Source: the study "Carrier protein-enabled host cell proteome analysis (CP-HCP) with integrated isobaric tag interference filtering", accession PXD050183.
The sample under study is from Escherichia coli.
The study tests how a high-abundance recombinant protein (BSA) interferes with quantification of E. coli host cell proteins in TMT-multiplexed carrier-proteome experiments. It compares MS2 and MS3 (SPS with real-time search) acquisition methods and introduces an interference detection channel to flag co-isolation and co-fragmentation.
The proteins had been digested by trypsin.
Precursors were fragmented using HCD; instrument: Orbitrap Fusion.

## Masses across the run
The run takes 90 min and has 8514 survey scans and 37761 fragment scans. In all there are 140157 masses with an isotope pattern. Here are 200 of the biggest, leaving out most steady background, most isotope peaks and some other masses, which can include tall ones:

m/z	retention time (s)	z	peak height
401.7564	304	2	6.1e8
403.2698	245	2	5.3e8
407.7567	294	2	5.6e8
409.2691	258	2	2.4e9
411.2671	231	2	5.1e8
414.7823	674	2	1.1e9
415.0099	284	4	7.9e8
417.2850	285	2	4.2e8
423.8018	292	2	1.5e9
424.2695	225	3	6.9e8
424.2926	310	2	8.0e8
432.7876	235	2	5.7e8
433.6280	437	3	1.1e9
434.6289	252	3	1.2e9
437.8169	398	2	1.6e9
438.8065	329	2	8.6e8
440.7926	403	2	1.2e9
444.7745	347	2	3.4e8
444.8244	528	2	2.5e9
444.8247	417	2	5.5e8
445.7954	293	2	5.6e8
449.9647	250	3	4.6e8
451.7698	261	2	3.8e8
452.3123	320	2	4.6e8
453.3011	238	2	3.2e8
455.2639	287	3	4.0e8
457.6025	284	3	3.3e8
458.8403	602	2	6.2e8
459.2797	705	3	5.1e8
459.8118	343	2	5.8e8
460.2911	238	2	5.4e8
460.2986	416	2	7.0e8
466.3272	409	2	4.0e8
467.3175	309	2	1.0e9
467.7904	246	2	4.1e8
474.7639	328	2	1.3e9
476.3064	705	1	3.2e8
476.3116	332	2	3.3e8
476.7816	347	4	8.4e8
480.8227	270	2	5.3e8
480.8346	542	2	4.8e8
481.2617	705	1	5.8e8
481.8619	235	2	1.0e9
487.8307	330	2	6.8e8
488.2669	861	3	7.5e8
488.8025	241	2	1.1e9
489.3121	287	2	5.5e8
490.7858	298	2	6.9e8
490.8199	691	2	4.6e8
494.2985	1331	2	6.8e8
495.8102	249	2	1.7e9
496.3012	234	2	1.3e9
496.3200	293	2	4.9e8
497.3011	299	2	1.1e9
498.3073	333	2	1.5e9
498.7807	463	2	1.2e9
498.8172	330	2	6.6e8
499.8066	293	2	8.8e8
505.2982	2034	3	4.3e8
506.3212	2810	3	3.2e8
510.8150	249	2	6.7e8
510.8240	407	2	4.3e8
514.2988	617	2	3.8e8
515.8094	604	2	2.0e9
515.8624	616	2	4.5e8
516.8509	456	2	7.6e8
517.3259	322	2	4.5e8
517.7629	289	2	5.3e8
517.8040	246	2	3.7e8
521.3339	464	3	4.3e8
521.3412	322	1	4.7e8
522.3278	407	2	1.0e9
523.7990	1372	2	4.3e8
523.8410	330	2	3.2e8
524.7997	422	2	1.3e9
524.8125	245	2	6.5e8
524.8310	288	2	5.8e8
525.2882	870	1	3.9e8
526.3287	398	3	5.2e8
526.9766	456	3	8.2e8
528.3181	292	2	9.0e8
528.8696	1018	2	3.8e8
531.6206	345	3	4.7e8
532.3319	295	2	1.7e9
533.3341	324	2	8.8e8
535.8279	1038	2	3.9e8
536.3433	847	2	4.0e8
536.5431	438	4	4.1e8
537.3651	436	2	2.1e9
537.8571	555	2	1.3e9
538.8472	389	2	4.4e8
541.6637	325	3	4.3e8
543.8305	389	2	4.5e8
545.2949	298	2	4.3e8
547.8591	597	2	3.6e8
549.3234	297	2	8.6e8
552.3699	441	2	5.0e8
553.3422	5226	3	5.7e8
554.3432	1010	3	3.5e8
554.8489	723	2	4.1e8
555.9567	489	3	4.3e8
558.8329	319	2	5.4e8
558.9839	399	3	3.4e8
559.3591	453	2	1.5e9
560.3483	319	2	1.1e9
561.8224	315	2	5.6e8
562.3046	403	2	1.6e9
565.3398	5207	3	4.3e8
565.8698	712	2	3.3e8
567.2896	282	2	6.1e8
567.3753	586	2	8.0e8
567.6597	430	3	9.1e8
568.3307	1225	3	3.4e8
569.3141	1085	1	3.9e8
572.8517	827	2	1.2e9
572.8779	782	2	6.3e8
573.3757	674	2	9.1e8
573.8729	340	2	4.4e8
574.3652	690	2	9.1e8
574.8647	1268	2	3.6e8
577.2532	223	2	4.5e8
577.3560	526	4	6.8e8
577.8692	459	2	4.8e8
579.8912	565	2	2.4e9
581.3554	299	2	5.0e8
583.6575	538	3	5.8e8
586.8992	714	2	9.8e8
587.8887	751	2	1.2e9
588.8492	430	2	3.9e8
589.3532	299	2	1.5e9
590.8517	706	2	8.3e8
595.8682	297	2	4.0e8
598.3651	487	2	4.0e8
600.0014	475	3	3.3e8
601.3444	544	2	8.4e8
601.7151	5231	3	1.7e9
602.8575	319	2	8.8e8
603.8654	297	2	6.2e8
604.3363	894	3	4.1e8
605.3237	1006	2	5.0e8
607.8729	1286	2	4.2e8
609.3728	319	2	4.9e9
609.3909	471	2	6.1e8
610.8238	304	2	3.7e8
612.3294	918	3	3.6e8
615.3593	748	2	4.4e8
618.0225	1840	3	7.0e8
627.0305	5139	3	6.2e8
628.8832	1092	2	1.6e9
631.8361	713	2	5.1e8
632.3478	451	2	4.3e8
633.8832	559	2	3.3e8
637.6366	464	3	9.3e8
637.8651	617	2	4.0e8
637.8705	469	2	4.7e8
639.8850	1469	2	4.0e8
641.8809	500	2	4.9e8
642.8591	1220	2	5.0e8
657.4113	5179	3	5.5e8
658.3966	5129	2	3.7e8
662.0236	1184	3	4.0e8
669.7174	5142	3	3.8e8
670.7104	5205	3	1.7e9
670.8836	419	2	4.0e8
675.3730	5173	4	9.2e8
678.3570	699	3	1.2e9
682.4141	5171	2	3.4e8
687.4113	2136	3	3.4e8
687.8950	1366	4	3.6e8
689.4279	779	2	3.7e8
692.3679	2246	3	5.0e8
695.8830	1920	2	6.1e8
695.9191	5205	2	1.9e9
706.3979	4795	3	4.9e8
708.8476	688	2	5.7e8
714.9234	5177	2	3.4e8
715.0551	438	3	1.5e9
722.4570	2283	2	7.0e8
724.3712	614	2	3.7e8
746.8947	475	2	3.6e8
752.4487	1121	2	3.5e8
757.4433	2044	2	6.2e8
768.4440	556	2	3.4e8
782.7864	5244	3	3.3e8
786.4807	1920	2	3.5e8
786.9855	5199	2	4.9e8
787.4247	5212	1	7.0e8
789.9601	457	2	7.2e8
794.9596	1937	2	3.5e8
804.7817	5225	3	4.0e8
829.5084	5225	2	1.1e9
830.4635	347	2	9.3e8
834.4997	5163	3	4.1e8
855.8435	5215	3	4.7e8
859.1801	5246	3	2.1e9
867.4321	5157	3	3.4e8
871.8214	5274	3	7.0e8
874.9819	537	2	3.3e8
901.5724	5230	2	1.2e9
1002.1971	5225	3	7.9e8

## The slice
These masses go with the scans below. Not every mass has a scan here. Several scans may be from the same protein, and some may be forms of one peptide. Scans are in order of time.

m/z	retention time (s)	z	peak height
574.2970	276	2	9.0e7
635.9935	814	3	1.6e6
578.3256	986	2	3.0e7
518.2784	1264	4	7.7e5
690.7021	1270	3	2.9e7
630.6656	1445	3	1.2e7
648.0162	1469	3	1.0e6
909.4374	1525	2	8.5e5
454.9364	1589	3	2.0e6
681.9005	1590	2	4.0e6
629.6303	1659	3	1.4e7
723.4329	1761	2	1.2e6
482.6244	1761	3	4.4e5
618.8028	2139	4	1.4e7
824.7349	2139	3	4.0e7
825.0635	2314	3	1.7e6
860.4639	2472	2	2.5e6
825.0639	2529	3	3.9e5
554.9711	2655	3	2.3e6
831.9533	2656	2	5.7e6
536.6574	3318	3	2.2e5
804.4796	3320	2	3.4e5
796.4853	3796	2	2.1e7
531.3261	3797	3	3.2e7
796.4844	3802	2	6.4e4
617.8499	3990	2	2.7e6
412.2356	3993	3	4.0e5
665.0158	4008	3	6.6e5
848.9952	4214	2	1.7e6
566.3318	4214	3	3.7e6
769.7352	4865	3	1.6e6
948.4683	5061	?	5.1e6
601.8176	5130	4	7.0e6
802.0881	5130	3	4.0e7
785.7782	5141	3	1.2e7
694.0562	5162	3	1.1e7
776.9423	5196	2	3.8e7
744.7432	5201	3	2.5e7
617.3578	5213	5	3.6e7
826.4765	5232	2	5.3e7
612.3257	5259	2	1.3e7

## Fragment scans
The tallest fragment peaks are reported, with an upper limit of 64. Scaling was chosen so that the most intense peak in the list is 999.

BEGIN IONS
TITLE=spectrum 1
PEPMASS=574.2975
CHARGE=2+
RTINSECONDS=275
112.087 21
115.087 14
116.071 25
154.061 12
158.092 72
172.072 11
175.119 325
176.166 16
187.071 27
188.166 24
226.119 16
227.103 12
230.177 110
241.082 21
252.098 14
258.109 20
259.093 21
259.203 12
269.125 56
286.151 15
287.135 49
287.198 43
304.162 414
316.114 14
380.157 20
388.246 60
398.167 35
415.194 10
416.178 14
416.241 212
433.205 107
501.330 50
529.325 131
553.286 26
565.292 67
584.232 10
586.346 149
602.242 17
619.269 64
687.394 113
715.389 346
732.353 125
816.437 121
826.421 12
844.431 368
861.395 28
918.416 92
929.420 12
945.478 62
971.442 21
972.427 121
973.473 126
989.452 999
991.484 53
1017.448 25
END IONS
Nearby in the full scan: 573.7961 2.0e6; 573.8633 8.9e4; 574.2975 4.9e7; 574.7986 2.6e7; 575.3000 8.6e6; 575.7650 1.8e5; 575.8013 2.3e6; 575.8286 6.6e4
Ion assignments: {"175.119": "y1", "304.162": "y2", "433.205": "y3", "619.269": "y5", "732.353": "y6", "861.395": "y7", "416.241": "b2", "529.325": "b3", "586.346": "b4", "715.389": "b5", "844.431": "b6", "973.473": "b7", "158.092": "y1-NH3", "286.151": "y2-H2O", "287.135": "y2-NH3", "415.194": "y3-H2O", "416.178": "y3-NH3", "602.242": "y5-NH3", "826.421": "b6-H2O", "388.246": "a2", "501.330": "a3", "687.394": "a5", "816.437": "a6", "945.478": "a7", "565.292": "precursor-H2O^2", "187.071": "GE internal", "241.082": "EE-H2O internal", "259.093": "EE internal", "316.114": "GEE internal", "112.087": "immonium R-NH3"}
Peptide call: [+229.1629]-GEIGEEER (0.99)

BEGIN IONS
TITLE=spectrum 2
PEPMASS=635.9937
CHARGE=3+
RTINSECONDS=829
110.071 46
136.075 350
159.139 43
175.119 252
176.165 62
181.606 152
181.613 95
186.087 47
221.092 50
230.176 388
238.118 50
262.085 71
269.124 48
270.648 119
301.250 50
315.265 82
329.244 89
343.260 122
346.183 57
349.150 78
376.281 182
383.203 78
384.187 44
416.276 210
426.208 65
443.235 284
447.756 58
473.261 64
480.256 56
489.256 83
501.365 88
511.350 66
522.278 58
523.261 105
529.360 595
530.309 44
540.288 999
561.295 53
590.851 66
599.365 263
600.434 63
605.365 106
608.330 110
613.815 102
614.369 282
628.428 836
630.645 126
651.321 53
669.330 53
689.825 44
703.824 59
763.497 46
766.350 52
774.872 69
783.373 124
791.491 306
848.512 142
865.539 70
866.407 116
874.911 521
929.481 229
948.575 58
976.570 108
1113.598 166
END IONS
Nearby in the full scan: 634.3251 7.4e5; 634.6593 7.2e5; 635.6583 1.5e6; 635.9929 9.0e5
Ion assignments: {"175.119": "y1", "346.183": "y3", "443.235": "y4", "540.288": "y5", "270.648": "y5^2", "669.330": "y6", "783.373": "y7", "329.244": "b1", "416.276": "b2", "529.360": "b3", "628.428": "b4", "791.491": "b5", "848.512": "b6", "976.570": "b7", "426.208": "y4-NH3", "523.261": "y5-NH3", "651.321": "y6-H2O", "766.350": "y7-NH3", "866.407": "y8-CH4SO", "511.350": "b3-H2O", "301.250": "a1", "501.365": "a3", "763.497": "a5", "948.575": "a7", "186.087": "GQ internal", "221.092": "YG internal", "262.085": "M[+15.9949]N internal", "269.124": "PGN internal", "349.150": "YGQ internal", "136.075": "immonium Y"}
Peptide call: [+229.1629]-VSLVYGQM[+15.9949]NEPPGNR (0.99)

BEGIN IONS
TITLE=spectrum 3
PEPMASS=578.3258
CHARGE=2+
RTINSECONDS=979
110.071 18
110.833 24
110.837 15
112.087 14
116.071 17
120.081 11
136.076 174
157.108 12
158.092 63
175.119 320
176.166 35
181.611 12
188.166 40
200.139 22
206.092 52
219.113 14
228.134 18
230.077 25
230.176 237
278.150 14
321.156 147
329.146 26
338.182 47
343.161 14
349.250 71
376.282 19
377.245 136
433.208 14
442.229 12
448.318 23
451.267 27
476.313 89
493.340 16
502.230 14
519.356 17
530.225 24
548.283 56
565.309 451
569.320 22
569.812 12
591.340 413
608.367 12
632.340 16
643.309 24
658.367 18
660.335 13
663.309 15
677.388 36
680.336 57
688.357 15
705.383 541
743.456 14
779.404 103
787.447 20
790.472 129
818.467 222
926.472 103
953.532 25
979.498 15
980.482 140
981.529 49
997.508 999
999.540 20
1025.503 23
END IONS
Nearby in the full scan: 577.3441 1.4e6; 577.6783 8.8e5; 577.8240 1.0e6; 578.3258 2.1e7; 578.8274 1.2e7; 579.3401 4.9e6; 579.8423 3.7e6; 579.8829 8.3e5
Ion assignments: {"175.119": "y1", "338.182": "y2", "451.267": "y3", "565.309": "y4", "680.336": "y5", "779.404": "y6", "377.245": "b1", "476.313": "b2", "591.340": "b3", "705.383": "b4", "818.467": "b5", "981.529": "b6", "157.108": "y1-H2O", "158.092": "y1-NH3", "321.156": "y2-NH3", "548.283": "y4-NH3", "663.309": "y5-NH3", "688.357": "b4-NH3", "349.250": "a1", "448.318": "a2", "677.388": "a4", "790.472": "a5", "953.532": "a6", "569.320": "precursor-H2O^2", "569.812": "precursor-NH3^2", "200.139": "NI-CO internal", "228.134": "NI internal", "230.077": "DN internal", "329.146": "VDN internal", "343.161": "DNI internal", "442.229": "VDNI internal", "112.087": "immonium R-NH3", "120.081": "immonium F", "136.076": "immonium Y"}
Peptide call: [+229.1629]-FVDNIYR (0.99)

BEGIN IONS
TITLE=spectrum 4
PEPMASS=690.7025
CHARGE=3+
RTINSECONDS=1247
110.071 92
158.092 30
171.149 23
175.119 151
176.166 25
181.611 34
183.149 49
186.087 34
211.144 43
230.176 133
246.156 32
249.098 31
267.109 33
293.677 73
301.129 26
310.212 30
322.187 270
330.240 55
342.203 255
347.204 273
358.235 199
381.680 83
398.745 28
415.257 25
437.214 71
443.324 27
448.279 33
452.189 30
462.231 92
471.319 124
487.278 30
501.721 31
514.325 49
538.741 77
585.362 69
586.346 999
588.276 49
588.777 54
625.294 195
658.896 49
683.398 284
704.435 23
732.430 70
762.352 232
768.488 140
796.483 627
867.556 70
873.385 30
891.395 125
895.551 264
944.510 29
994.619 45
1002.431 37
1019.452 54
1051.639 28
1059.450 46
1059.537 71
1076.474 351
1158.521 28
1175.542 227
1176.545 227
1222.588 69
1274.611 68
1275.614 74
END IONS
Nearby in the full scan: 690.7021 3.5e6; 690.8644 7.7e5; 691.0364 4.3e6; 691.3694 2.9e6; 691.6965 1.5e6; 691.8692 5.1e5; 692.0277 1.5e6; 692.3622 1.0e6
Ion assignments: {"175.119": "y1", "246.156": "y2", "347.204": "y3", "462.231": "y4", "625.294": "y5", "762.352": "y6", "381.680": "y6^2", "891.395": "y7", "1019.452": "y8", "1076.474": "y9", "538.741": "y9^2", "1175.542": "y10", "588.276": "y10^2", "1274.611": "y11", "586.346": "b3", "683.398": "b4", "796.483": "b5", "895.551": "b6", "994.619": "b7", "1051.639": "b8", "158.092": "y1-NH3", "873.385": "y7-H2O", "1002.431": "y8-NH3", "501.721": "y8-NH3^2", "1059.450": "y9-NH3", "1158.521": "y10-NH3", "867.556": "a6", "183.149": "PL-CO internal", "186.087": "GQ internal", "211.144": "PL internal", "249.098": "EH-H2O internal", "267.109": "EH internal", "301.129": "HY internal", "310.212": "PLV internal", "452.189": "GQEH internal", "110.071": "immonium H", "588.777": "y10^2 iso1", "1176.545": "y10 iso1", "1275.614": "y11 iso1"}
Peptide call: [+229.1629]-QLDPLVVGQEHYDTAR (0.99)

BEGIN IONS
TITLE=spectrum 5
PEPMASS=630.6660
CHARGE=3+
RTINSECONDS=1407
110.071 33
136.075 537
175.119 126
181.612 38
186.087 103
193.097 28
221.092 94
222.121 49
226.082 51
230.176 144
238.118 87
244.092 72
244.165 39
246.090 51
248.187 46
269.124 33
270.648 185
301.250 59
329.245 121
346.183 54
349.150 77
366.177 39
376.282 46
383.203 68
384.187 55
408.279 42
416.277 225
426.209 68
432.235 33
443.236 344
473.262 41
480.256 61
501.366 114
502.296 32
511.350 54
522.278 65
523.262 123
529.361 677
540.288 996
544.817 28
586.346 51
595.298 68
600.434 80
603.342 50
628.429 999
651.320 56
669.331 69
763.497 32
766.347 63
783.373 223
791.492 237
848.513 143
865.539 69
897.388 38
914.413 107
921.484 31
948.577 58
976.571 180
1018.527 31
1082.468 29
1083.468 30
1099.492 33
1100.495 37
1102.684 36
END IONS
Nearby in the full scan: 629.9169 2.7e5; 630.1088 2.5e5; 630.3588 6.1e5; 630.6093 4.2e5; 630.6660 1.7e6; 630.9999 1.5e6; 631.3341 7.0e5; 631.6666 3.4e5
Compared with scan 2, the neutral mass is about 15.98 Da lighter. Shared peaks include scan 2's b7, y1, y3, y4, y5, y5^2, y6 and y7.
Ion assignments: {"175.119": "y1", "346.183": "y3", "443.236": "y4", "222.121": "y4^2", "540.288": "y5", "270.648": "y5^2", "669.331": "y6", "783.373": "y7", "914.413": "y8", "1099.492": "y10", "628.429": "b4", "791.492": "b5", "848.513": "b6", "976.571": "b7", "426.209": "y4-NH3", "523.262": "y5-NH3", "651.320": "y6-H2O", "766.347": "y7-NH3", "897.388": "y8-NH3", "1082.468": "y10-NH3", "948.577": "a7", "186.087": "GQ internal", "193.097": "YG-CO internal", "221.092": "YG internal", "226.082": "NE-H2O internal", "244.092": "NE internal", "246.090": "MN internal", "269.124": "PGN internal", "349.150": "YGQ internal", "366.177": "PPGN internal", "136.075": "immonium Y", "1083.468": "y10-NH3 iso1", "1100.495": "y10 iso1"}
Peptide call: [+229.1629]-VSLVYGQMNEPPGNR (0.99)

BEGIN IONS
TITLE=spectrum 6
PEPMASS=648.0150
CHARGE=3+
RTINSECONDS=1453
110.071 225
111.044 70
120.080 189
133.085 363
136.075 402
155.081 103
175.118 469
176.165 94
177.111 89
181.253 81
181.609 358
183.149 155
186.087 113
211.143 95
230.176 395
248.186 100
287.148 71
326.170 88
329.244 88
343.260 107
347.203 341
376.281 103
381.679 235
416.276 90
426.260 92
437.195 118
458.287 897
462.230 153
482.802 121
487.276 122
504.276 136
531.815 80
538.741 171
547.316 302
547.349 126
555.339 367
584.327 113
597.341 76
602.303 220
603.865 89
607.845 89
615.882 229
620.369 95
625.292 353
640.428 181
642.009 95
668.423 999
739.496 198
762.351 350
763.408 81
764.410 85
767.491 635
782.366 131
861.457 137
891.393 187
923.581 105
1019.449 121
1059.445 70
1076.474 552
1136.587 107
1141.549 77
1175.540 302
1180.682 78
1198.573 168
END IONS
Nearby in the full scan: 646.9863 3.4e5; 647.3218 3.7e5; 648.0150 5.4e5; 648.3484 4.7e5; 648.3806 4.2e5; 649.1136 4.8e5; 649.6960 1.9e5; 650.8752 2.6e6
Against scan 4, this peptide measures about 128.06 Da lighter. The peaks in common include scan 4's y5, y6, y6^2, y7, y8, y9, y9^2 and y10. Shifted by that mass: scan 4's b4 to 555.339 (b3 here), b5 to 668.423 (b4 here), b6 to 767.491 (b5 here), b8 to 923.581 (b7 here).
Ion assignments: {"175.118": "y1", "347.203": "y3", "462.230": "y4", "625.292": "y5", "762.351": "y6", "381.679": "y6^2", "891.393": "y7", "1019.449": "y8", "1076.474": "y9", "538.741": "y9^2", "1175.540": "y10", "555.339": "b3", "668.423": "b4", "767.491": "b5", "923.581": "b7", "1180.682": "b9", "437.195": "y7-H2O^2", "1059.445": "y9-NH3", "642.009": "precursor-H2O^3", "183.149": "PL-CO internal", "186.087": "GQ internal", "211.143": "PL internal", "326.170": "DPL internal", "110.071": "immonium H", "136.075": "immonium Y"}
Peptide call: [+229.1629]-LDPLVVGQEHYDTAR (0.99)

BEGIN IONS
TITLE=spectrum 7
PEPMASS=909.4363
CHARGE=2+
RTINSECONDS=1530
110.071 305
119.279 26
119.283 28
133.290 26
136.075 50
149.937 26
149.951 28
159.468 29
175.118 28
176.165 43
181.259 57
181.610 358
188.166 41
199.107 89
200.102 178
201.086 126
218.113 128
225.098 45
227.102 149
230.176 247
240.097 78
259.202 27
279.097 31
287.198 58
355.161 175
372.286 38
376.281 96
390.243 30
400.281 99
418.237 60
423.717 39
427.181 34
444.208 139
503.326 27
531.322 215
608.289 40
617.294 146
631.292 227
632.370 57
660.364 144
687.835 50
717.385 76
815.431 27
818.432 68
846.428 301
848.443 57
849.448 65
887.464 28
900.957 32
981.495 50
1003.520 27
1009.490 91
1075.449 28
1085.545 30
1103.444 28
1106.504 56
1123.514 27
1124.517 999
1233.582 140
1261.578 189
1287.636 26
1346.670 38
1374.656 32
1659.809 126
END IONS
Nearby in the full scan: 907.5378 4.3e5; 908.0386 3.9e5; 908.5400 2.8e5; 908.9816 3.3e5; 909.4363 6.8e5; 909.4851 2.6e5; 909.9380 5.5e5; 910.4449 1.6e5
Ion assignments: {"218.113": "y2", "444.208": "y4", "400.281": "b2", "531.322": "b3", "660.364": "b4", "717.385": "b5", "846.428": "b6", "1009.490": "b7", "1124.517": "b8", "1261.578": "b9", "631.292": "b9^2", "1374.656": "b10", "687.835": "b10^2", "200.102": "y2-H2O", "201.086": "y2-NH3", "427.181": "y4-NH3", "1106.504": "b8-H2O", "372.286": "a2", "503.326": "a3", "632.370": "a4", "818.432": "a6", "981.495": "a7", "1233.582": "a9", "1346.670": "a10", "199.107": "PE-CO internal", "227.102": "PE internal", "279.097": "YD internal", "355.161": "PEQ internal", "110.071": "immonium H", "136.075": "immonium Y"}
Peptide call: [+229.1629]-GIMEGEYDHLPEQA (0.99)

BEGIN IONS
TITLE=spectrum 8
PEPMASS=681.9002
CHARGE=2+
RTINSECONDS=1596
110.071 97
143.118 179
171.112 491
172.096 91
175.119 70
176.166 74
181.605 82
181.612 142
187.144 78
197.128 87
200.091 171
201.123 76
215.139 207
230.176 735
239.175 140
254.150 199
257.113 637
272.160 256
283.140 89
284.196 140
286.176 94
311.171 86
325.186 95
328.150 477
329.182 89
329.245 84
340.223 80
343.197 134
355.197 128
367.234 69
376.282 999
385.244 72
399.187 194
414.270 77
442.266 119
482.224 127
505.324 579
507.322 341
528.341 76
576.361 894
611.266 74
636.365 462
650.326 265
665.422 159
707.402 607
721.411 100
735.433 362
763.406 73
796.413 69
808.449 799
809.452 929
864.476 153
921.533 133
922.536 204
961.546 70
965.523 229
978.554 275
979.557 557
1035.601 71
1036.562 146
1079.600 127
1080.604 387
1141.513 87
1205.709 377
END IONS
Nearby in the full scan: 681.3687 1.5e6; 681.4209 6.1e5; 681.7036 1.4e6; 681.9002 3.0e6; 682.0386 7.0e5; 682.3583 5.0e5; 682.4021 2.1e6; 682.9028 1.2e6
Ion assignments: {"376.282": "y1", "505.324": "y2", "576.361": "y3", "707.402": "y4", "808.449": "y5", "921.533": "y6", "978.554": "y7", "1079.600": "y8", "171.112": "b2", "284.196": "b3", "385.244": "b4", "442.266": "b5", "367.234": "b4-H2O", "143.118": "a2", "414.270": "a5", "254.150": "LTG-H2O internal", "272.160": "LTG internal", "286.176": "ALT internal", "343.197": "ALTG internal"}
Peptide call: VALTGLTMAEK[+229.1629] (0.99)

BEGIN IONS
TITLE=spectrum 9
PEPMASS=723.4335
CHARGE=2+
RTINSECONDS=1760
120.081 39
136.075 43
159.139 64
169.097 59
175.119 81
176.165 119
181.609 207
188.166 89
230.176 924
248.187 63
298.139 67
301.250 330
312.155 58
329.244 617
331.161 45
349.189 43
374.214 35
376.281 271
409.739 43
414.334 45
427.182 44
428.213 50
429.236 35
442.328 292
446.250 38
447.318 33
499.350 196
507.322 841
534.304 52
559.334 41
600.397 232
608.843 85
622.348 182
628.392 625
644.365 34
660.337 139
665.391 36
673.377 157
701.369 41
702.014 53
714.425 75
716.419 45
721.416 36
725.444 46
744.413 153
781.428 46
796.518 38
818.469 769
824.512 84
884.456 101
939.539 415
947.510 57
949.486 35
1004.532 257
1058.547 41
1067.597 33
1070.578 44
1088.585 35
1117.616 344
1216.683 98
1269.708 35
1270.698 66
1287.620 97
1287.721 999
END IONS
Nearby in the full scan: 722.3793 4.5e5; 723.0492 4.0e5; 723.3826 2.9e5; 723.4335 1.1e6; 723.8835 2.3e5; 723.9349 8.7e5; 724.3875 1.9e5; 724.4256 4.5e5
Ion assignments: {"376.281": "y1", "507.322": "y2", "622.348": "y3", "721.416": "y4", "818.469": "y5", "409.739": "y5^2", "947.510": "y6", "1004.532": "y7", "1117.616": "y8", "329.244": "b1", "442.328": "b2", "499.350": "b3", "628.392": "b4", "725.444": "b5", "824.512": "b6", "939.539": "b7", "1070.578": "b8", "301.250": "a1", "414.334": "a2", "600.397": "a4", "796.518": "a6", "714.425": "precursor-H2O^2", "312.155": "PVD internal"}
Peptide call: [+229.1629]-VLGEPVDMK[+229.1629] (0.99)

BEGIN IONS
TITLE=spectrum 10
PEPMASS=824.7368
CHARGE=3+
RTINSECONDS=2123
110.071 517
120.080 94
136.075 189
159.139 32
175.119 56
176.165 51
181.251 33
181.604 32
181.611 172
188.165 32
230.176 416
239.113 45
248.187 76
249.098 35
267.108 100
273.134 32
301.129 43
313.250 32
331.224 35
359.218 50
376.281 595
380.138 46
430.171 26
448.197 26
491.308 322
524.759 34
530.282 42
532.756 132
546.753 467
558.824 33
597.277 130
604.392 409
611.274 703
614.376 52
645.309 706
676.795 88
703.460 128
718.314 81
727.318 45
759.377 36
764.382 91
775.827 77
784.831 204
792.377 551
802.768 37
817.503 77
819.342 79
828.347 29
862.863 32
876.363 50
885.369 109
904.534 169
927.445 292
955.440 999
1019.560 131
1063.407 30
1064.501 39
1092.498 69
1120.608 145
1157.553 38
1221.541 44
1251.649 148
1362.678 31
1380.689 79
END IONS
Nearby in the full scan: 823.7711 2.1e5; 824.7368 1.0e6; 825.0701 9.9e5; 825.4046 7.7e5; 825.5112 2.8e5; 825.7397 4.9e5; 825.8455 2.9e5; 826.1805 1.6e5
Ion assignments: {"376.281": "y1", "491.308": "y2", "604.392": "y3", "703.460": "y4", "817.503": "y5", "904.534": "y6", "1019.560": "y7", "1120.608": "y8", "1251.649": "y9", "1380.689": "y10", "759.377": "y11^2", "359.218": "b1", "530.282": "b3", "645.309": "b4", "792.377": "b5", "955.440": "b6", "1092.498": "b7", "546.753": "b7^2", "1221.541": "b8", "611.274": "b8^2", "676.795": "b9^2", "727.318": "b10^2", "784.831": "b11^2", "828.347": "b12^2", "885.369": "b13^2", "1362.678": "y10-H2O", "718.314": "b10-H2O^2", "775.827": "b11-H2O^2", "819.342": "b12-H2O^2", "876.363": "b13-H2O^2", "331.224": "a1", "764.382": "a5", "927.445": "a6", "1064.501": "a7", "239.113": "HE-CO internal", "249.098": "HE-H2O internal", "267.108": "HE internal", "273.134": "YH-CO internal", "301.129": "YH internal", "430.171": "YHE internal", "448.197": "FYH internal", "110.071": "immonium H", "120.080": "immonium F", "136.075": "immonium Y"}
Peptide call: [+229.1629]-EGNDFYHEMTDSNVIDK[+229.1629] (0.99)

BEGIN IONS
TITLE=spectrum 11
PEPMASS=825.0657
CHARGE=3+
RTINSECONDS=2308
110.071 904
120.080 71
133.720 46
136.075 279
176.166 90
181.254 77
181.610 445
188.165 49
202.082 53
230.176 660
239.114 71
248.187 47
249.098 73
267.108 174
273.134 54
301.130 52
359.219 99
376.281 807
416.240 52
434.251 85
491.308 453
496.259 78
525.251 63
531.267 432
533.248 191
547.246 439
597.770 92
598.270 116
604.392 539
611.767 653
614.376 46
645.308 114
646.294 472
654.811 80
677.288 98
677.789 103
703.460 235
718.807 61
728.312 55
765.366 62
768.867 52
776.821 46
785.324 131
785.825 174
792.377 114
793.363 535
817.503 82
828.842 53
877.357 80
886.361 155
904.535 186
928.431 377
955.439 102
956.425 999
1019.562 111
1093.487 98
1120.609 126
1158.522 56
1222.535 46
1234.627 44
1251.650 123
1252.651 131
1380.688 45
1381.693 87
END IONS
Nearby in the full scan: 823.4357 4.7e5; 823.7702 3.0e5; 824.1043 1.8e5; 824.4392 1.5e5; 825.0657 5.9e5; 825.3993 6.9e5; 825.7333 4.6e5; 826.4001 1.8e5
Relative to scan 10, the neutral mass is about 0.99 Da heavier. Shared peaks include that scan's y3, y4, y5, y6, y7, y8, y9 and y10. Moved by the same mass: that scan's b3 to 531.267, b4 to 646.294, b5 to 793.363, b6 to 956.425, b7 to 1093.487.
Ion assignments: {"376.281": "y1", "491.308": "y2", "604.392": "y3", "703.460": "y4", "817.503": "y5", "904.535": "y6", "1019.562": "y7", "1120.609": "y8", "1251.650": "y9", "1380.688": "y10", "359.219": "b1", "416.240": "b2", "531.267": "b3", "646.294": "b4", "793.363": "b5", "956.425": "b6", "1093.487": "b7", "547.246": "b7^2", "1222.535": "b8", "611.767": "b8^2", "677.288": "b9^2", "785.324": "b11^2", "828.842": "b12^2", "1234.627": "y9-NH3", "718.807": "b10-H2O^2", "776.821": "b11-NH3^2", "877.357": "b13-NH3^2", "765.366": "a5", "928.431": "a6", "202.082": "SN internal", "239.114": "HE-CO internal", "249.098": "HE-H2O internal", "267.108": "HE internal", "301.130": "YH internal", "110.071": "immonium H", "120.080": "immonium F", "136.075": "immonium Y", "677.789": "b9^2 iso1", "785.825": "b11^2 iso1", "1252.651": "y9 iso1"}
Peptide call: [+229.1629]-EGN[+0.9840]DFYHEMTDSNVIDK[+229.1629] (0.99)

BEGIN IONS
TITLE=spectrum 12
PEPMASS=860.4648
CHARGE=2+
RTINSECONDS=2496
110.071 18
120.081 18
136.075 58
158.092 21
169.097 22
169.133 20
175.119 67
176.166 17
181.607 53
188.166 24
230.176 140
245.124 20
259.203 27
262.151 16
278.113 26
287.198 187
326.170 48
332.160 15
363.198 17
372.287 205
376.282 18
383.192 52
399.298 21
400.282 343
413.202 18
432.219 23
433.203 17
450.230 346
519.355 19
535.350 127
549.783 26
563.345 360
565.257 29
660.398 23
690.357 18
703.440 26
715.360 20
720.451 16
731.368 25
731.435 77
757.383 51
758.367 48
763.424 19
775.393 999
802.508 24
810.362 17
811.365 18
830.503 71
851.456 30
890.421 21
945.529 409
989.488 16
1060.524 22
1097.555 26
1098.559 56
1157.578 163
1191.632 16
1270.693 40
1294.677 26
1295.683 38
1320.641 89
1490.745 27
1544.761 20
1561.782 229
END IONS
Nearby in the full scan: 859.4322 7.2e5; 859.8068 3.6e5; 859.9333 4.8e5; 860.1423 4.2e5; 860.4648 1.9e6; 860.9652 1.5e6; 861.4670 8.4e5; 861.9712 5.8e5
Ion assignments: {"175.119": "y1", "262.151": "y2", "363.198": "y3", "450.230": "y4", "565.257": "y5", "775.393": "y7", "890.421": "y8", "989.488": "y9", "1060.524": "y10", "1157.578": "y11", "1320.641": "y12", "563.345": "b3", "660.398": "b4", "731.435": "b5", "830.503": "b6", "945.529": "b7", "1270.693": "b10", "158.092": "y1-NH3", "245.124": "y2-NH3", "432.219": "y4-H2O", "433.203": "y4-NH3", "757.383": "y7-H2O", "758.367": "y7-NH3", "535.350": "a3", "851.456": "precursor-H2O^2", "169.097": "PA internal", "326.170": "DPL internal", "332.160": "YPA internal", "383.192": "PAVD internal", "413.202": "PLDS internal", "136.075": "immonium Y"}
Peptide call: [+229.1629]-GIYPAVDPLDSTSR (0.99)

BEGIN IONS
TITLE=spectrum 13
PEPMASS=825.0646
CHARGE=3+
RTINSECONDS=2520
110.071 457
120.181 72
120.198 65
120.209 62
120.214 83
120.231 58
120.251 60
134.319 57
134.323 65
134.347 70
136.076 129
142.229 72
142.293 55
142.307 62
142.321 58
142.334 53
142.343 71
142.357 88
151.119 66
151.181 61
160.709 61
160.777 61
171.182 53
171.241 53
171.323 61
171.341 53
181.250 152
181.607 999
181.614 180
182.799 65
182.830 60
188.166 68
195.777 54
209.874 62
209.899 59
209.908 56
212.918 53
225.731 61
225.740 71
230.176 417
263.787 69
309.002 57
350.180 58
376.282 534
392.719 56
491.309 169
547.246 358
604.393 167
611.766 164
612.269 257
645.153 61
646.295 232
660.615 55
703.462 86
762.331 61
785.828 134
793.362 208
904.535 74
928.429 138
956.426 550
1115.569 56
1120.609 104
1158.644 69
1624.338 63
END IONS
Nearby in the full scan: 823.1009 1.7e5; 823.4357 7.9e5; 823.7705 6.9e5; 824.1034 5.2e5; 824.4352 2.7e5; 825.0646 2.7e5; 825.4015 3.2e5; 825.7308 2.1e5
The same precursor as scan 11, but 4 min later. The peaks in common include scan 11's b7^2, b8^2, y1, y2, y3, y4, y6 and y8.
Ion assignments: {"376.282": "y1", "491.309": "y2", "604.393": "y3", "703.462": "y4", "904.535": "y6", "1120.609": "y8", "646.295": "b4", "793.362": "b5", "956.426": "b6", "547.246": "b7^2", "611.766": "b8^2", "928.429": "a6", "110.071": "immonium H", "136.076": "immonium Y"}
Peptide call: [+229.1629]-EGN[+0.9840]DFYHEMTDSNVIDK[+229.1629] (0.90)

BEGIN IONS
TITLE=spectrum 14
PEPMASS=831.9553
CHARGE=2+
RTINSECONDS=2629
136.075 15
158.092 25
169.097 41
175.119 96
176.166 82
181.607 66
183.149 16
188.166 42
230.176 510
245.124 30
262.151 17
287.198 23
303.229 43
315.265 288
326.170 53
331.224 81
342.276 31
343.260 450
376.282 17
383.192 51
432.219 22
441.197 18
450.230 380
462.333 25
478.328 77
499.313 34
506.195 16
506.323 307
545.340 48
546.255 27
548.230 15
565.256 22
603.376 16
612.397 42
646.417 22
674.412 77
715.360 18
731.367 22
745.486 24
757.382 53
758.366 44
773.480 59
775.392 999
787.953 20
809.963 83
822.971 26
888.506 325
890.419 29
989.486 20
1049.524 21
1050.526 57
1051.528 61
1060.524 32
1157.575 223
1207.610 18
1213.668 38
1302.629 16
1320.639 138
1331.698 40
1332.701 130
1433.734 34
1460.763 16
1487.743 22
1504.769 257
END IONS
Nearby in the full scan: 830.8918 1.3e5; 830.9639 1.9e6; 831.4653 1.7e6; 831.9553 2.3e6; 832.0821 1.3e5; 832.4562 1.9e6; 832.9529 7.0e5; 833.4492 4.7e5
Against scan 12, the neutral mass is about 57.02 Da lighter. Shared peaks include scan 12's y4, y5, y7, y8, y9, y10, y11 and y12. Moved by the same mass: scan 12's b3 to 506.323 (b2 here), b4 to 603.376 (b3 here), b5 to 674.412 (b4 here), b6 to 773.480 (b5 here), b7 to 888.506 (b6 here).
Ion assignments: {"175.119": "y1", "262.151": "y2", "450.230": "y4", "565.256": "y5", "775.392": "y7", "890.419": "y8", "989.486": "y9", "1060.524": "y10", "1157.575": "y11", "1320.639": "y12", "343.260": "b1", "506.323": "b2", "603.376": "b3", "674.412": "b4", "773.480": "b5", "888.506": "b6", "1213.668": "b9", "158.092": "y1-NH3", "245.124": "y2-NH3", "432.219": "y4-H2O", "548.230": "y5-NH3", "757.382": "y7-H2O", "758.366": "y7-NH3", "1302.629": "y12-H2O", "478.328": "a2", "169.097": "PA internal", "326.170": "DPL internal", "383.192": "PAVD internal", "441.197": "DPLD internal", "136.075": "immonium Y"}
Peptide call: [+229.1629]-IYPAVDPLDSTSR (0.99)

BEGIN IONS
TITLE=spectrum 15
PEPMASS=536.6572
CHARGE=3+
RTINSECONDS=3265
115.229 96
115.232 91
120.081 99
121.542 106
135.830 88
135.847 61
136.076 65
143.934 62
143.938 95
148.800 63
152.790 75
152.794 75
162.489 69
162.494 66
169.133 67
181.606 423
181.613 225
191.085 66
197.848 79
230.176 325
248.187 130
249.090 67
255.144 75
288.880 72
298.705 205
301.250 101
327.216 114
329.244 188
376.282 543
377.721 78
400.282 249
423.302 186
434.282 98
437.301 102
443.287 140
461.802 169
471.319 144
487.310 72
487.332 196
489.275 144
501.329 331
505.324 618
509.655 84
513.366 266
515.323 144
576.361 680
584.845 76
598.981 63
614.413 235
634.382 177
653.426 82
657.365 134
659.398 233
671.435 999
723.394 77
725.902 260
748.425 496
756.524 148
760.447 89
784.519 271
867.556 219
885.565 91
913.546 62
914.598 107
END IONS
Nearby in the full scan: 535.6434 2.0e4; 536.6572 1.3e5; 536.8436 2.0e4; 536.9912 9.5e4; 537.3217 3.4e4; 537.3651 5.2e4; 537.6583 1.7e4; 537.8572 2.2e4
Relative to scan 8, this peptide measures about 245.16 Da heavier. Shared peaks include that scan's y1, y2 and y3.
Ion assignments: {"376.282": "y1", "505.324": "y2", "576.361": "y3", "723.394": "y4", "329.244": "b1", "400.282": "b2", "513.366": "b3", "614.413": "b4", "671.435": "b5", "784.519": "b6", "885.565": "b7", "487.310": "y2-H2O", "659.398": "y4-CH4SO", "760.447": "y5-CH4SO", "489.275": "y7-NH3^2", "653.426": "b5-H2O", "867.556": "b7-H2O", "301.250": "a1", "756.524": "a6", "515.323": "precursor-CH4SO^3"}
Peptide call: [+229.1629]-VALTGLTM[+15.9949]AEK[+229.1629] (0.99)

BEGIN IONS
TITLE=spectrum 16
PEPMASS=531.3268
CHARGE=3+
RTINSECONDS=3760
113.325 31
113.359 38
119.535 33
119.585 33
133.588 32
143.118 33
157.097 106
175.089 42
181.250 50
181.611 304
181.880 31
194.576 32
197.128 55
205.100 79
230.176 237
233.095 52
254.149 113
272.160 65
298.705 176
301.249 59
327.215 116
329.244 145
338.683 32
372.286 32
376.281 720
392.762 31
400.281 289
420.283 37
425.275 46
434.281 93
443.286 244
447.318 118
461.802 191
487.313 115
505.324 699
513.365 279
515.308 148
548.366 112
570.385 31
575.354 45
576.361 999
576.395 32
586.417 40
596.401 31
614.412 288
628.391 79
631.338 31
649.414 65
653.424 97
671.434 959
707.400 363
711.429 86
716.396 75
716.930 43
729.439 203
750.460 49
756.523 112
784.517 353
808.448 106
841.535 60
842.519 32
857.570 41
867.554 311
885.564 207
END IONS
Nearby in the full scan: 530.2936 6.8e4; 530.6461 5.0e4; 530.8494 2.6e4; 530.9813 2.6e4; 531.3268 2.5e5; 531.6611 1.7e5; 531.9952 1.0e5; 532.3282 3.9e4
Relative to scan 8, the neutral mass is about 229.17 Da heavier. The peaks in common include scan 8's y1, y2, y3, y4 and y5. Shifted by that mass: that scan's b2 to 400.281, b3 to 513.365, b4 to 614.412, b5 to 671.434.
Ion assignments: {"376.281": "y1", "505.324": "y2", "576.361": "y3", "707.400": "y4", "808.448": "y5", "329.244": "b1", "400.281": "b2", "513.365": "b3", "614.412": "b4", "671.434": "b5", "784.517": "b6", "885.564": "b7", "487.313": "y2-H2O", "596.401": "b4-H2O", "653.424": "b5-H2O", "867.554": "b7-H2O", "301.249": "a1", "372.286": "a2", "586.417": "a4", "756.523": "a6", "857.570": "a7"}
Peptide call: [+229.1629]-VALTGLTMAEK[+229.1629] (0.99)

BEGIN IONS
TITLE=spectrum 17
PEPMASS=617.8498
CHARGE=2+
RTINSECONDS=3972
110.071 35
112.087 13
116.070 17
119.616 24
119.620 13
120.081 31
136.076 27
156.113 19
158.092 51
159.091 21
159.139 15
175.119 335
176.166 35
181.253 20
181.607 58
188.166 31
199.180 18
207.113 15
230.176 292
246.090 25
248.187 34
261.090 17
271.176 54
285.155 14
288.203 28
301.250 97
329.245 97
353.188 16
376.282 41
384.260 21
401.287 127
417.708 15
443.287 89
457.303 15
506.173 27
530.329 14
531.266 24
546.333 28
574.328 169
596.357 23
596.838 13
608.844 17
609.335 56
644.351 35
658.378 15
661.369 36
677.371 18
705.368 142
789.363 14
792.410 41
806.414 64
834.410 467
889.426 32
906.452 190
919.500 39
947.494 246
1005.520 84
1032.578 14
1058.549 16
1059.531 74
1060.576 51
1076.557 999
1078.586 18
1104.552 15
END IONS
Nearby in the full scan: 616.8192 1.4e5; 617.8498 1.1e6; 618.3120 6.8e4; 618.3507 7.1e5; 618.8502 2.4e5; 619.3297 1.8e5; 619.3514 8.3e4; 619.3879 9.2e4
Ion assignments: {"175.119": "y1", "288.203": "y2", "401.287": "y3", "530.329": "y4", "661.369": "y5", "792.410": "y6", "906.452": "y7", "329.245": "b1", "443.287": "b2", "574.328": "b3", "705.368": "b4", "834.410": "b5", "947.494": "b6", "1060.576": "b7", "158.092": "y1-NH3", "271.176": "y2-NH3", "384.260": "y3-NH3", "644.351": "y5-NH3", "889.426": "y7-NH3", "301.250": "a1", "546.333": "a3", "677.371": "a4", "806.414": "a5", "919.500": "a6", "1032.578": "a7", "608.844": "precursor-H2O^2", "609.335": "precursor-NH3^2", "246.090": "NM internal", "261.090": "ME internal", "506.173": "NMME internal", "112.087": "immonium R-NH3"}
Peptide call: [+229.1629]-VNMMELIR (0.99)

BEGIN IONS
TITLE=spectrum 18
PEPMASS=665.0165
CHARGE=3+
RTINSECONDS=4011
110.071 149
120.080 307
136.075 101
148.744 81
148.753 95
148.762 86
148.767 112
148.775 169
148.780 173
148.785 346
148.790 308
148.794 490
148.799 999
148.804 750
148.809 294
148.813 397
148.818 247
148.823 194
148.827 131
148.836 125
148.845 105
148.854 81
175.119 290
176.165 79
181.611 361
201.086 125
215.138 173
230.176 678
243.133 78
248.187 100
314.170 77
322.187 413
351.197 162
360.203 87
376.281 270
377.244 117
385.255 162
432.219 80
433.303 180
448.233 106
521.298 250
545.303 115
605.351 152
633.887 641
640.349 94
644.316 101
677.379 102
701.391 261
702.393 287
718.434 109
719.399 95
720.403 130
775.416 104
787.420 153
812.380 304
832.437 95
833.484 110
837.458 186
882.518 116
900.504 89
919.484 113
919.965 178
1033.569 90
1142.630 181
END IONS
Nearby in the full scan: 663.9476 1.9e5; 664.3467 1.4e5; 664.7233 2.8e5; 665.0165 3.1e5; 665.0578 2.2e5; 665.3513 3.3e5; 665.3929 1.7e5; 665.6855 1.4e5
Ion assignments: {"175.119": "y1", "432.219": "y3", "545.303": "y4", "701.391": "y6", "351.197": "y6^2", "832.437": "y7", "521.298": "b2", "719.399": "b4", "136.075": "immonium Y"}
Peptide call: [+229.1629]-YQPTLAEEMGVLQER (0.65); alternatively another sequence or form (0.35)

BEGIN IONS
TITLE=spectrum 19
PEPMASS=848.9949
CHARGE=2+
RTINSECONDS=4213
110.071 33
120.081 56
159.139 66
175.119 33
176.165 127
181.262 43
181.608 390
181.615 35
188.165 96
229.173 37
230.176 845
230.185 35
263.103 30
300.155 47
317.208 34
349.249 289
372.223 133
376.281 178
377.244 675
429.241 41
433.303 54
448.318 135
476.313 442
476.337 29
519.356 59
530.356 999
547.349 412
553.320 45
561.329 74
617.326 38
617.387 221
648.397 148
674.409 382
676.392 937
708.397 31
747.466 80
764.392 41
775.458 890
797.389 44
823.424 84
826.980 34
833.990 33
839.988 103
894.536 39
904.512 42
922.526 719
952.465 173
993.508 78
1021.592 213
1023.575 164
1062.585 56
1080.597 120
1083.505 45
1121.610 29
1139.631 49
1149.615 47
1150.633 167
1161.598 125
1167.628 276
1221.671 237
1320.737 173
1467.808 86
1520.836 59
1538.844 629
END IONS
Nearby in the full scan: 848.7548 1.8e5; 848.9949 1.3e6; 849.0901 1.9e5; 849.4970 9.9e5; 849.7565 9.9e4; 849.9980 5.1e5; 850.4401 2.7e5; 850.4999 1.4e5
Ion assignments: {"376.281": "y1", "433.303": "y2", "530.356": "y3", "617.387": "y4", "674.409": "y5", "1021.592": "y8", "1150.633": "y9", "1221.671": "y10", "1320.737": "y11", "377.244": "b1", "476.313": "b2", "547.349": "b3", "676.392": "b4", "775.458": "b5", "922.526": "b6", "1023.575": "b7", "1080.597": "b8", "1167.628": "b9", "904.512": "b6-H2O", "1062.585": "b8-H2O", "1149.615": "b9-H2O", "349.249": "a1", "448.318": "a2", "519.356": "a3", "648.397": "a4", "747.466": "a5", "894.536": "a6", "1139.631": "a9", "839.988": "precursor-H2O^2", "300.155": "VAE internal", "120.081": "immonium F"}
Peptide call: [+229.1629]-FVAEVFTGSPGK[+229.1629] (0.99)

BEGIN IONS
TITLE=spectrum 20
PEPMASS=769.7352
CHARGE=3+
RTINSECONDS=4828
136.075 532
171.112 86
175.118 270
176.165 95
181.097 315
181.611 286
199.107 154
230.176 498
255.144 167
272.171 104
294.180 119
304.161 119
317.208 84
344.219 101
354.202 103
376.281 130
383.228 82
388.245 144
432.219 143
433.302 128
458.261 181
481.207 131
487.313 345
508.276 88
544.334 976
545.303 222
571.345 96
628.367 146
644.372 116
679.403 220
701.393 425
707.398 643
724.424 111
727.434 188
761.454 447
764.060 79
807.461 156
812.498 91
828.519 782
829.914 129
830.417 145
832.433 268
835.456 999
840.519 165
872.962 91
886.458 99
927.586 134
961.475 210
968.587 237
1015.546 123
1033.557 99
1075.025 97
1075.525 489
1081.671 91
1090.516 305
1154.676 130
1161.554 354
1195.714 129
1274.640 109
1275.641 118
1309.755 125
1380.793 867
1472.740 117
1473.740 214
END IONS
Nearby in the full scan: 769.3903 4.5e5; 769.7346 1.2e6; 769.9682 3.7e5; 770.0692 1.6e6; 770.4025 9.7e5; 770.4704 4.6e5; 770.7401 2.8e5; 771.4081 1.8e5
Ion assignments: {"175.118": "y1", "304.161": "y2", "432.219": "y3", "545.303": "y4", "644.372": "y5", "701.393": "y6", "832.433": "y7", "961.475": "y8", "1090.516": "y9", "1161.554": "y10", "1274.640": "y11", "1472.740": "y13", "707.398": "b5", "835.456": "b6", "1033.557": "b8", "1015.546": "b8-H2O", "764.060": "precursor-NH3^3", "171.112": "AV internal", "181.097": "PT-H2O internal", "199.107": "PT internal", "383.228": "PTLA internal", "136.075": "immonium Y", "1275.641": "y11 iso1"}
Peptide call: [+229.1629]-SAVGYQPTLAEEMGVLQER (0.99)

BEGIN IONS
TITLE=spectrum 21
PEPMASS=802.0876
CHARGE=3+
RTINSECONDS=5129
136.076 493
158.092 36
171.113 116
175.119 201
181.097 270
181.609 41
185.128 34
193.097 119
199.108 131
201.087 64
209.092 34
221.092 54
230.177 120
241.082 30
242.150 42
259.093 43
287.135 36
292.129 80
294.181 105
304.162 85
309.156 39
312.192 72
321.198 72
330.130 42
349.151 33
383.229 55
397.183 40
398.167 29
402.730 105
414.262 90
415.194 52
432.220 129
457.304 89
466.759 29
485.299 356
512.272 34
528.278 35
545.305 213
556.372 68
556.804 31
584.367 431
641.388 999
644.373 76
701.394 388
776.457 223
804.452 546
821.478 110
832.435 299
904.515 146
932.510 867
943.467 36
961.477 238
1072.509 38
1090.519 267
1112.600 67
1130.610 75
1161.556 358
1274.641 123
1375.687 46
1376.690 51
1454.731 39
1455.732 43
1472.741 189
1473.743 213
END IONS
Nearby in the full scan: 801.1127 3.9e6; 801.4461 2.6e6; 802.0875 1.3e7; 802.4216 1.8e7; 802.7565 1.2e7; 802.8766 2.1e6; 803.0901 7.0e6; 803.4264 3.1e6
Against scan 20, this peptide measures about 97.06 Da heavier. The peaks in common include scan 20's y5, y6, y7, y8, y9, y10, y11 and y13. Shifted by that mass: that scan's b5 to 804.452 (b6 here), b6 to 932.510 (b7 here), b8 to 1130.610 (b9 here).
Ion assignments: {"175.119": "y1", "304.162": "y2", "432.220": "y3", "545.305": "y4", "644.373": "y5", "701.394": "y6", "832.435": "y7", "961.477": "y8", "1090.519": "y9", "1161.556": "y10", "1274.641": "y11", "1375.687": "y12", "1472.741": "y13", "641.388": "b5", "804.452": "b6", "932.510": "b7", "1130.610": "b9", "158.092": "y1-NH3", "287.135": "y2-NH3", "415.194": "y3-NH3", "528.278": "y4-NH3", "943.467": "y8-H2O", "1072.509": "y9-H2O", "1454.731": "y13-H2O", "1112.600": "b9-H2O", "904.515": "a7", "171.113": "AV internal", "181.097": "PT-H2O internal", "185.128": "LA internal", "193.097": "GY-CO internal", "199.108": "PT internal", "201.087": "AE internal", "221.092": "GY internal", "241.082": "EE-H2O internal", "242.150": "LQ internal", "259.093": "EE internal", "292.129": "YQ internal", "294.181": "PTL-H2O internal", "312.192": "PTL internal", "330.130": "AEE internal", "349.151": "GYQ internal", "383.229": "PTLA internal", "512.272": "PTLAE internal", "136.076": "immonium Y", "1376.690": "y12 iso1", "1455.732": "y13-H2O iso1", "1473.743": "y13 iso1"}
Peptide call: [+229.1629]-PSAVGYQPTLAEEMGVLQER (0.99)

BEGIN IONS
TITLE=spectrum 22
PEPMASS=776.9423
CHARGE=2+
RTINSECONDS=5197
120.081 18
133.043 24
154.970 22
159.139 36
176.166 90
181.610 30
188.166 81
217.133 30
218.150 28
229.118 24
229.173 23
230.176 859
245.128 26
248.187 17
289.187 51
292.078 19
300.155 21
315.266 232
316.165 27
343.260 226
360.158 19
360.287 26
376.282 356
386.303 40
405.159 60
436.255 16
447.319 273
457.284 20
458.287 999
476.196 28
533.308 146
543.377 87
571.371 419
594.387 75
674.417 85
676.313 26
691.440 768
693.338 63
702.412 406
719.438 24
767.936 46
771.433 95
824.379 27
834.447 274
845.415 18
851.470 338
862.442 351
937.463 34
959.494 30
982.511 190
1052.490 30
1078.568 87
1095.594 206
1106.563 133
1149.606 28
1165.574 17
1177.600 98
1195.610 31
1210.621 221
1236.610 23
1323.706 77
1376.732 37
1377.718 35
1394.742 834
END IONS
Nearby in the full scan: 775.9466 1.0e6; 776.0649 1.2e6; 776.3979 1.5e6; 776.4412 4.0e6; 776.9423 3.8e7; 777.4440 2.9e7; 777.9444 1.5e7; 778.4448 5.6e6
Ion assignments: {"376.282": "y1", "447.319": "y2", "594.387": "y3", "691.440": "y4", "851.470": "y5", "982.511": "y6", "1095.594": "y7", "1210.621": "y8", "343.260": "b1", "458.287": "b2", "571.371": "b3", "702.412": "b4", "862.442": "b5", "959.494": "b6", "1106.563": "b7", "1177.600": "b8", "674.417": "y4-NH3", "834.447": "y5-NH3", "1078.568": "y7-NH3", "315.266": "a1", "543.377": "a3", "1149.606": "a8", "767.936": "precursor-H2O^2", "217.133": "PF-CO internal", "229.118": "DL internal", "245.128": "PF internal", "292.078": "MC[+57.0215] internal", "316.165": "PFA internal", "405.159": "C[+57.0215]PF internal", "476.196": "C[+57.0215]PFA internal", "120.081": "immonium F", "133.043": "immonium C(cam)"}
Peptide call: [+229.1629]-IDLMC[+57.0215]PFAK[+229.1629] (0.99)

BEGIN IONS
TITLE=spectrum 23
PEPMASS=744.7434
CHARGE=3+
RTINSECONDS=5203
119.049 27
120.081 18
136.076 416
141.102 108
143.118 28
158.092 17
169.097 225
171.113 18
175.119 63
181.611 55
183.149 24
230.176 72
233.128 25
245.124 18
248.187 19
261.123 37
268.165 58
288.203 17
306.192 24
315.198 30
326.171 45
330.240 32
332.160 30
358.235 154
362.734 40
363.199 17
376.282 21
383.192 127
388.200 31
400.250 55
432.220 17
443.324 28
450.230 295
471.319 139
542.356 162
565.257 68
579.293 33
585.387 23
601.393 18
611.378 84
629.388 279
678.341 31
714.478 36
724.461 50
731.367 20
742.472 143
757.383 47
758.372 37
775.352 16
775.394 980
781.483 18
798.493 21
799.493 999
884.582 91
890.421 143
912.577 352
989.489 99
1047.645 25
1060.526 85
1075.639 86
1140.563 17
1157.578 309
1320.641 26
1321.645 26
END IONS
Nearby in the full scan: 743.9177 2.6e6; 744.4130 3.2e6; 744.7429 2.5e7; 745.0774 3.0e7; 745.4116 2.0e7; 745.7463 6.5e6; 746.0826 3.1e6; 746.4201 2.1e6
Compared with scan 12, the neutral mass is about 512.29 Da heavier. The peaks in common include scan 12's y4, y5, y7, y8, y9, y10, y11 and y12. Moved by the same mass: that scan's b3 to 1075.639 (b8 here).
Ion assignments: {"175.119": "y1", "363.199": "y3", "450.230": "y4", "565.257": "y5", "678.341": "y6", "775.394": "y7", "388.200": "y7^2", "890.421": "y8", "989.489": "y9", "1060.526": "y10", "1157.578": "y11", "579.293": "y11^2", "1320.641": "y12", "629.388": "b4", "742.472": "b5", "799.493": "b6", "912.577": "b7", "1075.639": "b8", "158.092": "y1-NH3", "245.124": "y2-NH3", "432.220": "y4-H2O", "757.383": "y7-H2O", "758.372": "y7-NH3", "1140.563": "y11-NH3", "724.461": "b5-H2O", "781.483": "b6-H2O", "884.582": "a7", "1047.645": "a8", "141.102": "PA-CO internal", "143.118": "LG-CO internal", "169.097": "PA internal", "171.113": "LG internal", "233.128": "YP-CO internal", "261.123": "YP internal", "268.165": "PAV internal", "326.171": "DPL internal", "332.160": "YPA internal", "383.192": "PAVD internal", "136.076": "immonium Y", "1321.645": "y12 iso1"}
Peptide call: [+229.1629]-QIASLGIYPAVDPLDSTSR (0.99)

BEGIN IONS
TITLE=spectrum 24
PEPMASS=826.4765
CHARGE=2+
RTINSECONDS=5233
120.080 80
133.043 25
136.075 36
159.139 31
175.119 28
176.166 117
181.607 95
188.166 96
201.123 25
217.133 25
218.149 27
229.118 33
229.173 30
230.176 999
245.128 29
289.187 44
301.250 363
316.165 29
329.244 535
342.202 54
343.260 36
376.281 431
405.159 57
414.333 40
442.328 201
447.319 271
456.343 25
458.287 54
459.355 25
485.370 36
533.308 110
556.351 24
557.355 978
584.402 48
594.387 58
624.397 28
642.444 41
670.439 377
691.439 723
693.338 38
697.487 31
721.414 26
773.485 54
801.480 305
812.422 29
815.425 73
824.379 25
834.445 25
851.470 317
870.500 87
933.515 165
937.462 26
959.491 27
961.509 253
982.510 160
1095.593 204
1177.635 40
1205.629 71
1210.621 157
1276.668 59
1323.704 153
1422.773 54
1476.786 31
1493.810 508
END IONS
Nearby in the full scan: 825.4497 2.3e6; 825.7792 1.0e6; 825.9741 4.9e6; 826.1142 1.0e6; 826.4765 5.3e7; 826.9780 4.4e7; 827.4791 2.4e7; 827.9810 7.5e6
Relative to scan 22, the neutral mass is about 99.07 Da heavier. Recurring here: that scan's y1, y2, y3, y4, y5, y6, y7 and y8. Moved by the same mass: scan 22's b1 to 442.328 (b2 here), b2 to 557.355 (b3 here), b3 to 670.439 (b4 here), b4 to 801.480 (b5 here), b5 to 961.509 (b6 here).
Ion assignments: {"376.281": "y1", "447.319": "y2", "594.387": "y3", "691.439": "y4", "851.470": "y5", "982.510": "y6", "1095.593": "y7", "1210.621": "y8", "1323.704": "y9", "329.244": "b1", "442.328": "b2", "557.355": "b3", "670.439": "b4", "801.480": "b5", "961.509": "b6", "1205.629": "b8", "1276.668": "b9", "834.445": "y5-NH3", "301.250": "a1", "414.333": "a2", "642.444": "a4", "773.485": "a5", "933.515": "a6", "1177.635": "a8", "201.123": "ID-CO internal", "217.133": "PF-CO internal", "229.118": "ID internal", "245.128": "PF internal", "316.165": "PFA internal", "342.202": "IDL internal", "405.159": "C[+57.0215]PF internal", "120.080": "immonium F", "133.043": "immonium C(cam)"}
Peptide call: [+229.1629]-VIDLMC[+57.0215]PFAK[+229.1629] (0.99)

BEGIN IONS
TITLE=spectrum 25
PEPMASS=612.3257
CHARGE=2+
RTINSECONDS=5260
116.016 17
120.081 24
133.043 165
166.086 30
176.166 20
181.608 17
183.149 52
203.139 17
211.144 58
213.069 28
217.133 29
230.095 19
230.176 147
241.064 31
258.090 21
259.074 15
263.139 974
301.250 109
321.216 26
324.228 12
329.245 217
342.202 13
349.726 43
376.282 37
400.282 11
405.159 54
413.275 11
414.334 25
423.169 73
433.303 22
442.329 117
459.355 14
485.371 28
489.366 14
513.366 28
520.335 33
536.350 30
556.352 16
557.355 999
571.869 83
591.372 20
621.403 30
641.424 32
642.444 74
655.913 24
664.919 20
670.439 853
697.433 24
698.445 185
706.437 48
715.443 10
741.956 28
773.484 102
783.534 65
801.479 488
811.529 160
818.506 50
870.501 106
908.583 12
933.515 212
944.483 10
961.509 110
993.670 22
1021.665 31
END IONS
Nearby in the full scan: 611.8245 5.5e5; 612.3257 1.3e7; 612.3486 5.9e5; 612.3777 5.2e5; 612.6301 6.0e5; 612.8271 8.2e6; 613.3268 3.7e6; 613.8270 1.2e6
Against scan 24, the neutral mass is about 428.30 Da lighter. The peaks in common include that scan's b1, b2, b3, b4, b5 and b6. Moved by the same mass: scan 24's y3 to 166.086 (y1 here), y4 to 263.139 (y2 here), y5 to 423.169 (y3 here).
Ion assignments: {"166.086": "y1", "263.139": "y2", "423.169": "y3", "329.245": "b1", "442.329": "b2", "557.355": "b3", "670.439": "b4", "801.479": "b5", "961.509": "b6", "405.159": "y3-H2O", "301.250": "a1", "414.334": "a2", "642.444": "a4", "773.484": "a5", "933.515": "a6", "230.095": "C[+57.0215]P-CO internal", "258.090": "C[+57.0215]P internal", "342.202": "IDL internal", "120.081": "immonium F", "133.043": "immonium C(cam)"}
Peptide call: [+229.1629]-VIDLMC[+57.0215]PF (0.99)

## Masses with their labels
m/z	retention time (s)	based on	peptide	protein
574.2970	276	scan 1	[+229.1629]-GEIGEEER	atpD
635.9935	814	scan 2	[+229.1629]-VSLVYGQM[+15.9949]NEPPGNR	atpD
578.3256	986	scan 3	[+229.1629]-FVDNIYR	atpD
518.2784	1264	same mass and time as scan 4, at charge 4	[+229.1629]-QLDPLVVGQEHYDTAR	atpD
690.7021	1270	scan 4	[+229.1629]-QLDPLVVGQEHYDTAR	atpD
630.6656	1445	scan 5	[+229.1629]-VSLVYGQMNEPPGNR	atpD
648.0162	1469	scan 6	[+229.1629]-LDPLVVGQEHYDTAR	atpD
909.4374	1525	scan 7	[+229.1629]-GIMEGEYDHLPEQA	atpD
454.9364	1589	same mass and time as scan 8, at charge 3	VALTGLTMAEK[+229.1629]	atpD
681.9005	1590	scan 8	VALTGLTMAEK[+229.1629]	atpD
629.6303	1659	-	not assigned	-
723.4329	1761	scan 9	[+229.1629]-VLGEPVDMK[+229.1629]	atpD
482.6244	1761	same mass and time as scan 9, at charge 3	[+229.1629]-VLGEPVDMK[+229.1629]	atpD
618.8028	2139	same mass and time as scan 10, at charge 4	[+229.1629]-EGNDFYHEMTDSNVIDK[+229.1629]	atpD
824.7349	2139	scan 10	[+229.1629]-EGNDFYHEMTDSNVIDK[+229.1629]	atpD
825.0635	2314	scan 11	[+229.1629]-EGN[+0.9840]DFYHEMTDSNVIDK[+229.1629]	atpD
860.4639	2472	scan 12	[+229.1629]-GIYPAVDPLDSTSR	atpD
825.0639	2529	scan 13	[+229.1629]-EGN[+0.9840]DFYHEMTDSNVIDK[+229.1629]	atpD
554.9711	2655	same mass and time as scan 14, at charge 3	[+229.1629]-IYPAVDPLDSTSR	atpD
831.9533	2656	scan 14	[+229.1629]-IYPAVDPLDSTSR	atpD
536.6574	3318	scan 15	[+229.1629]-VALTGLTM[+15.9949]AEK[+229.1629]	atpD
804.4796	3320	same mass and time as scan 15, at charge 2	[+229.1629]-VALTGLTM[+15.9949]AEK[+229.1629]	atpD
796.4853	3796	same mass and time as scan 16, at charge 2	[+229.1629]-VALTGLTMAEK[+229.1629]	atpD
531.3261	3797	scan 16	[+229.1629]-VALTGLTMAEK[+229.1629]	atpD
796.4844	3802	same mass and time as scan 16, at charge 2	[+229.1629]-VALTGLTMAEK[+229.1629]	atpD
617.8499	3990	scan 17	[+229.1629]-VNMMELIR	atpD
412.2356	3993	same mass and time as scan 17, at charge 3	[+229.1629]-VNMMELIR	atpD
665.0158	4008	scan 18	[+229.1629]-YQPTLAEEMGVLQER (uncertain)	atpD, if the peptide is right
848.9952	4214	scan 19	[+229.1629]-FVAEVFTGSPGK[+229.1629]	atpD
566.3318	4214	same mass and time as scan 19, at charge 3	[+229.1629]-FVAEVFTGSPGK[+229.1629]	atpD
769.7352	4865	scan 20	[+229.1629]-SAVGYQPTLAEEMGVLQER	atpD
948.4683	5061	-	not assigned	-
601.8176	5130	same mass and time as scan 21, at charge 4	[+229.1629]-PSAVGYQPTLAEEMGVLQER	atpD
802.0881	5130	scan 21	[+229.1629]-PSAVGYQPTLAEEMGVLQER	atpD
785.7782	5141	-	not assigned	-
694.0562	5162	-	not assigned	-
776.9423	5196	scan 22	[+229.1629]-IDLMC[+57.0215]PFAK[+229.1629]	atpD
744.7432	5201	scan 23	[+229.1629]-QIASLGIYPAVDPLDSTSR	atpD
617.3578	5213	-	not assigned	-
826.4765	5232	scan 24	[+229.1629]-VIDLMC[+57.0215]PFAK[+229.1629]	atpD
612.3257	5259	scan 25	[+229.1629]-VIDLMC[+57.0215]PF	atpD

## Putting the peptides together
- Scans 1, 2, 3, 4, 5, 6, 7, 8, 9, 10, 11, 12, 13, 14, 15, 16, 17, 19, 20, 21, 22, 23, 24 and 25: 19 peptides of ATP synthase subunit beta (atpD, P0ABB6). These scans cover residues 91-107, 133-142, 158-165, 186-217, 220-230, 241-247, 263-282, 325-359, 406-417 and 430-443 of its 460 residues. Scan 18 may belong here too.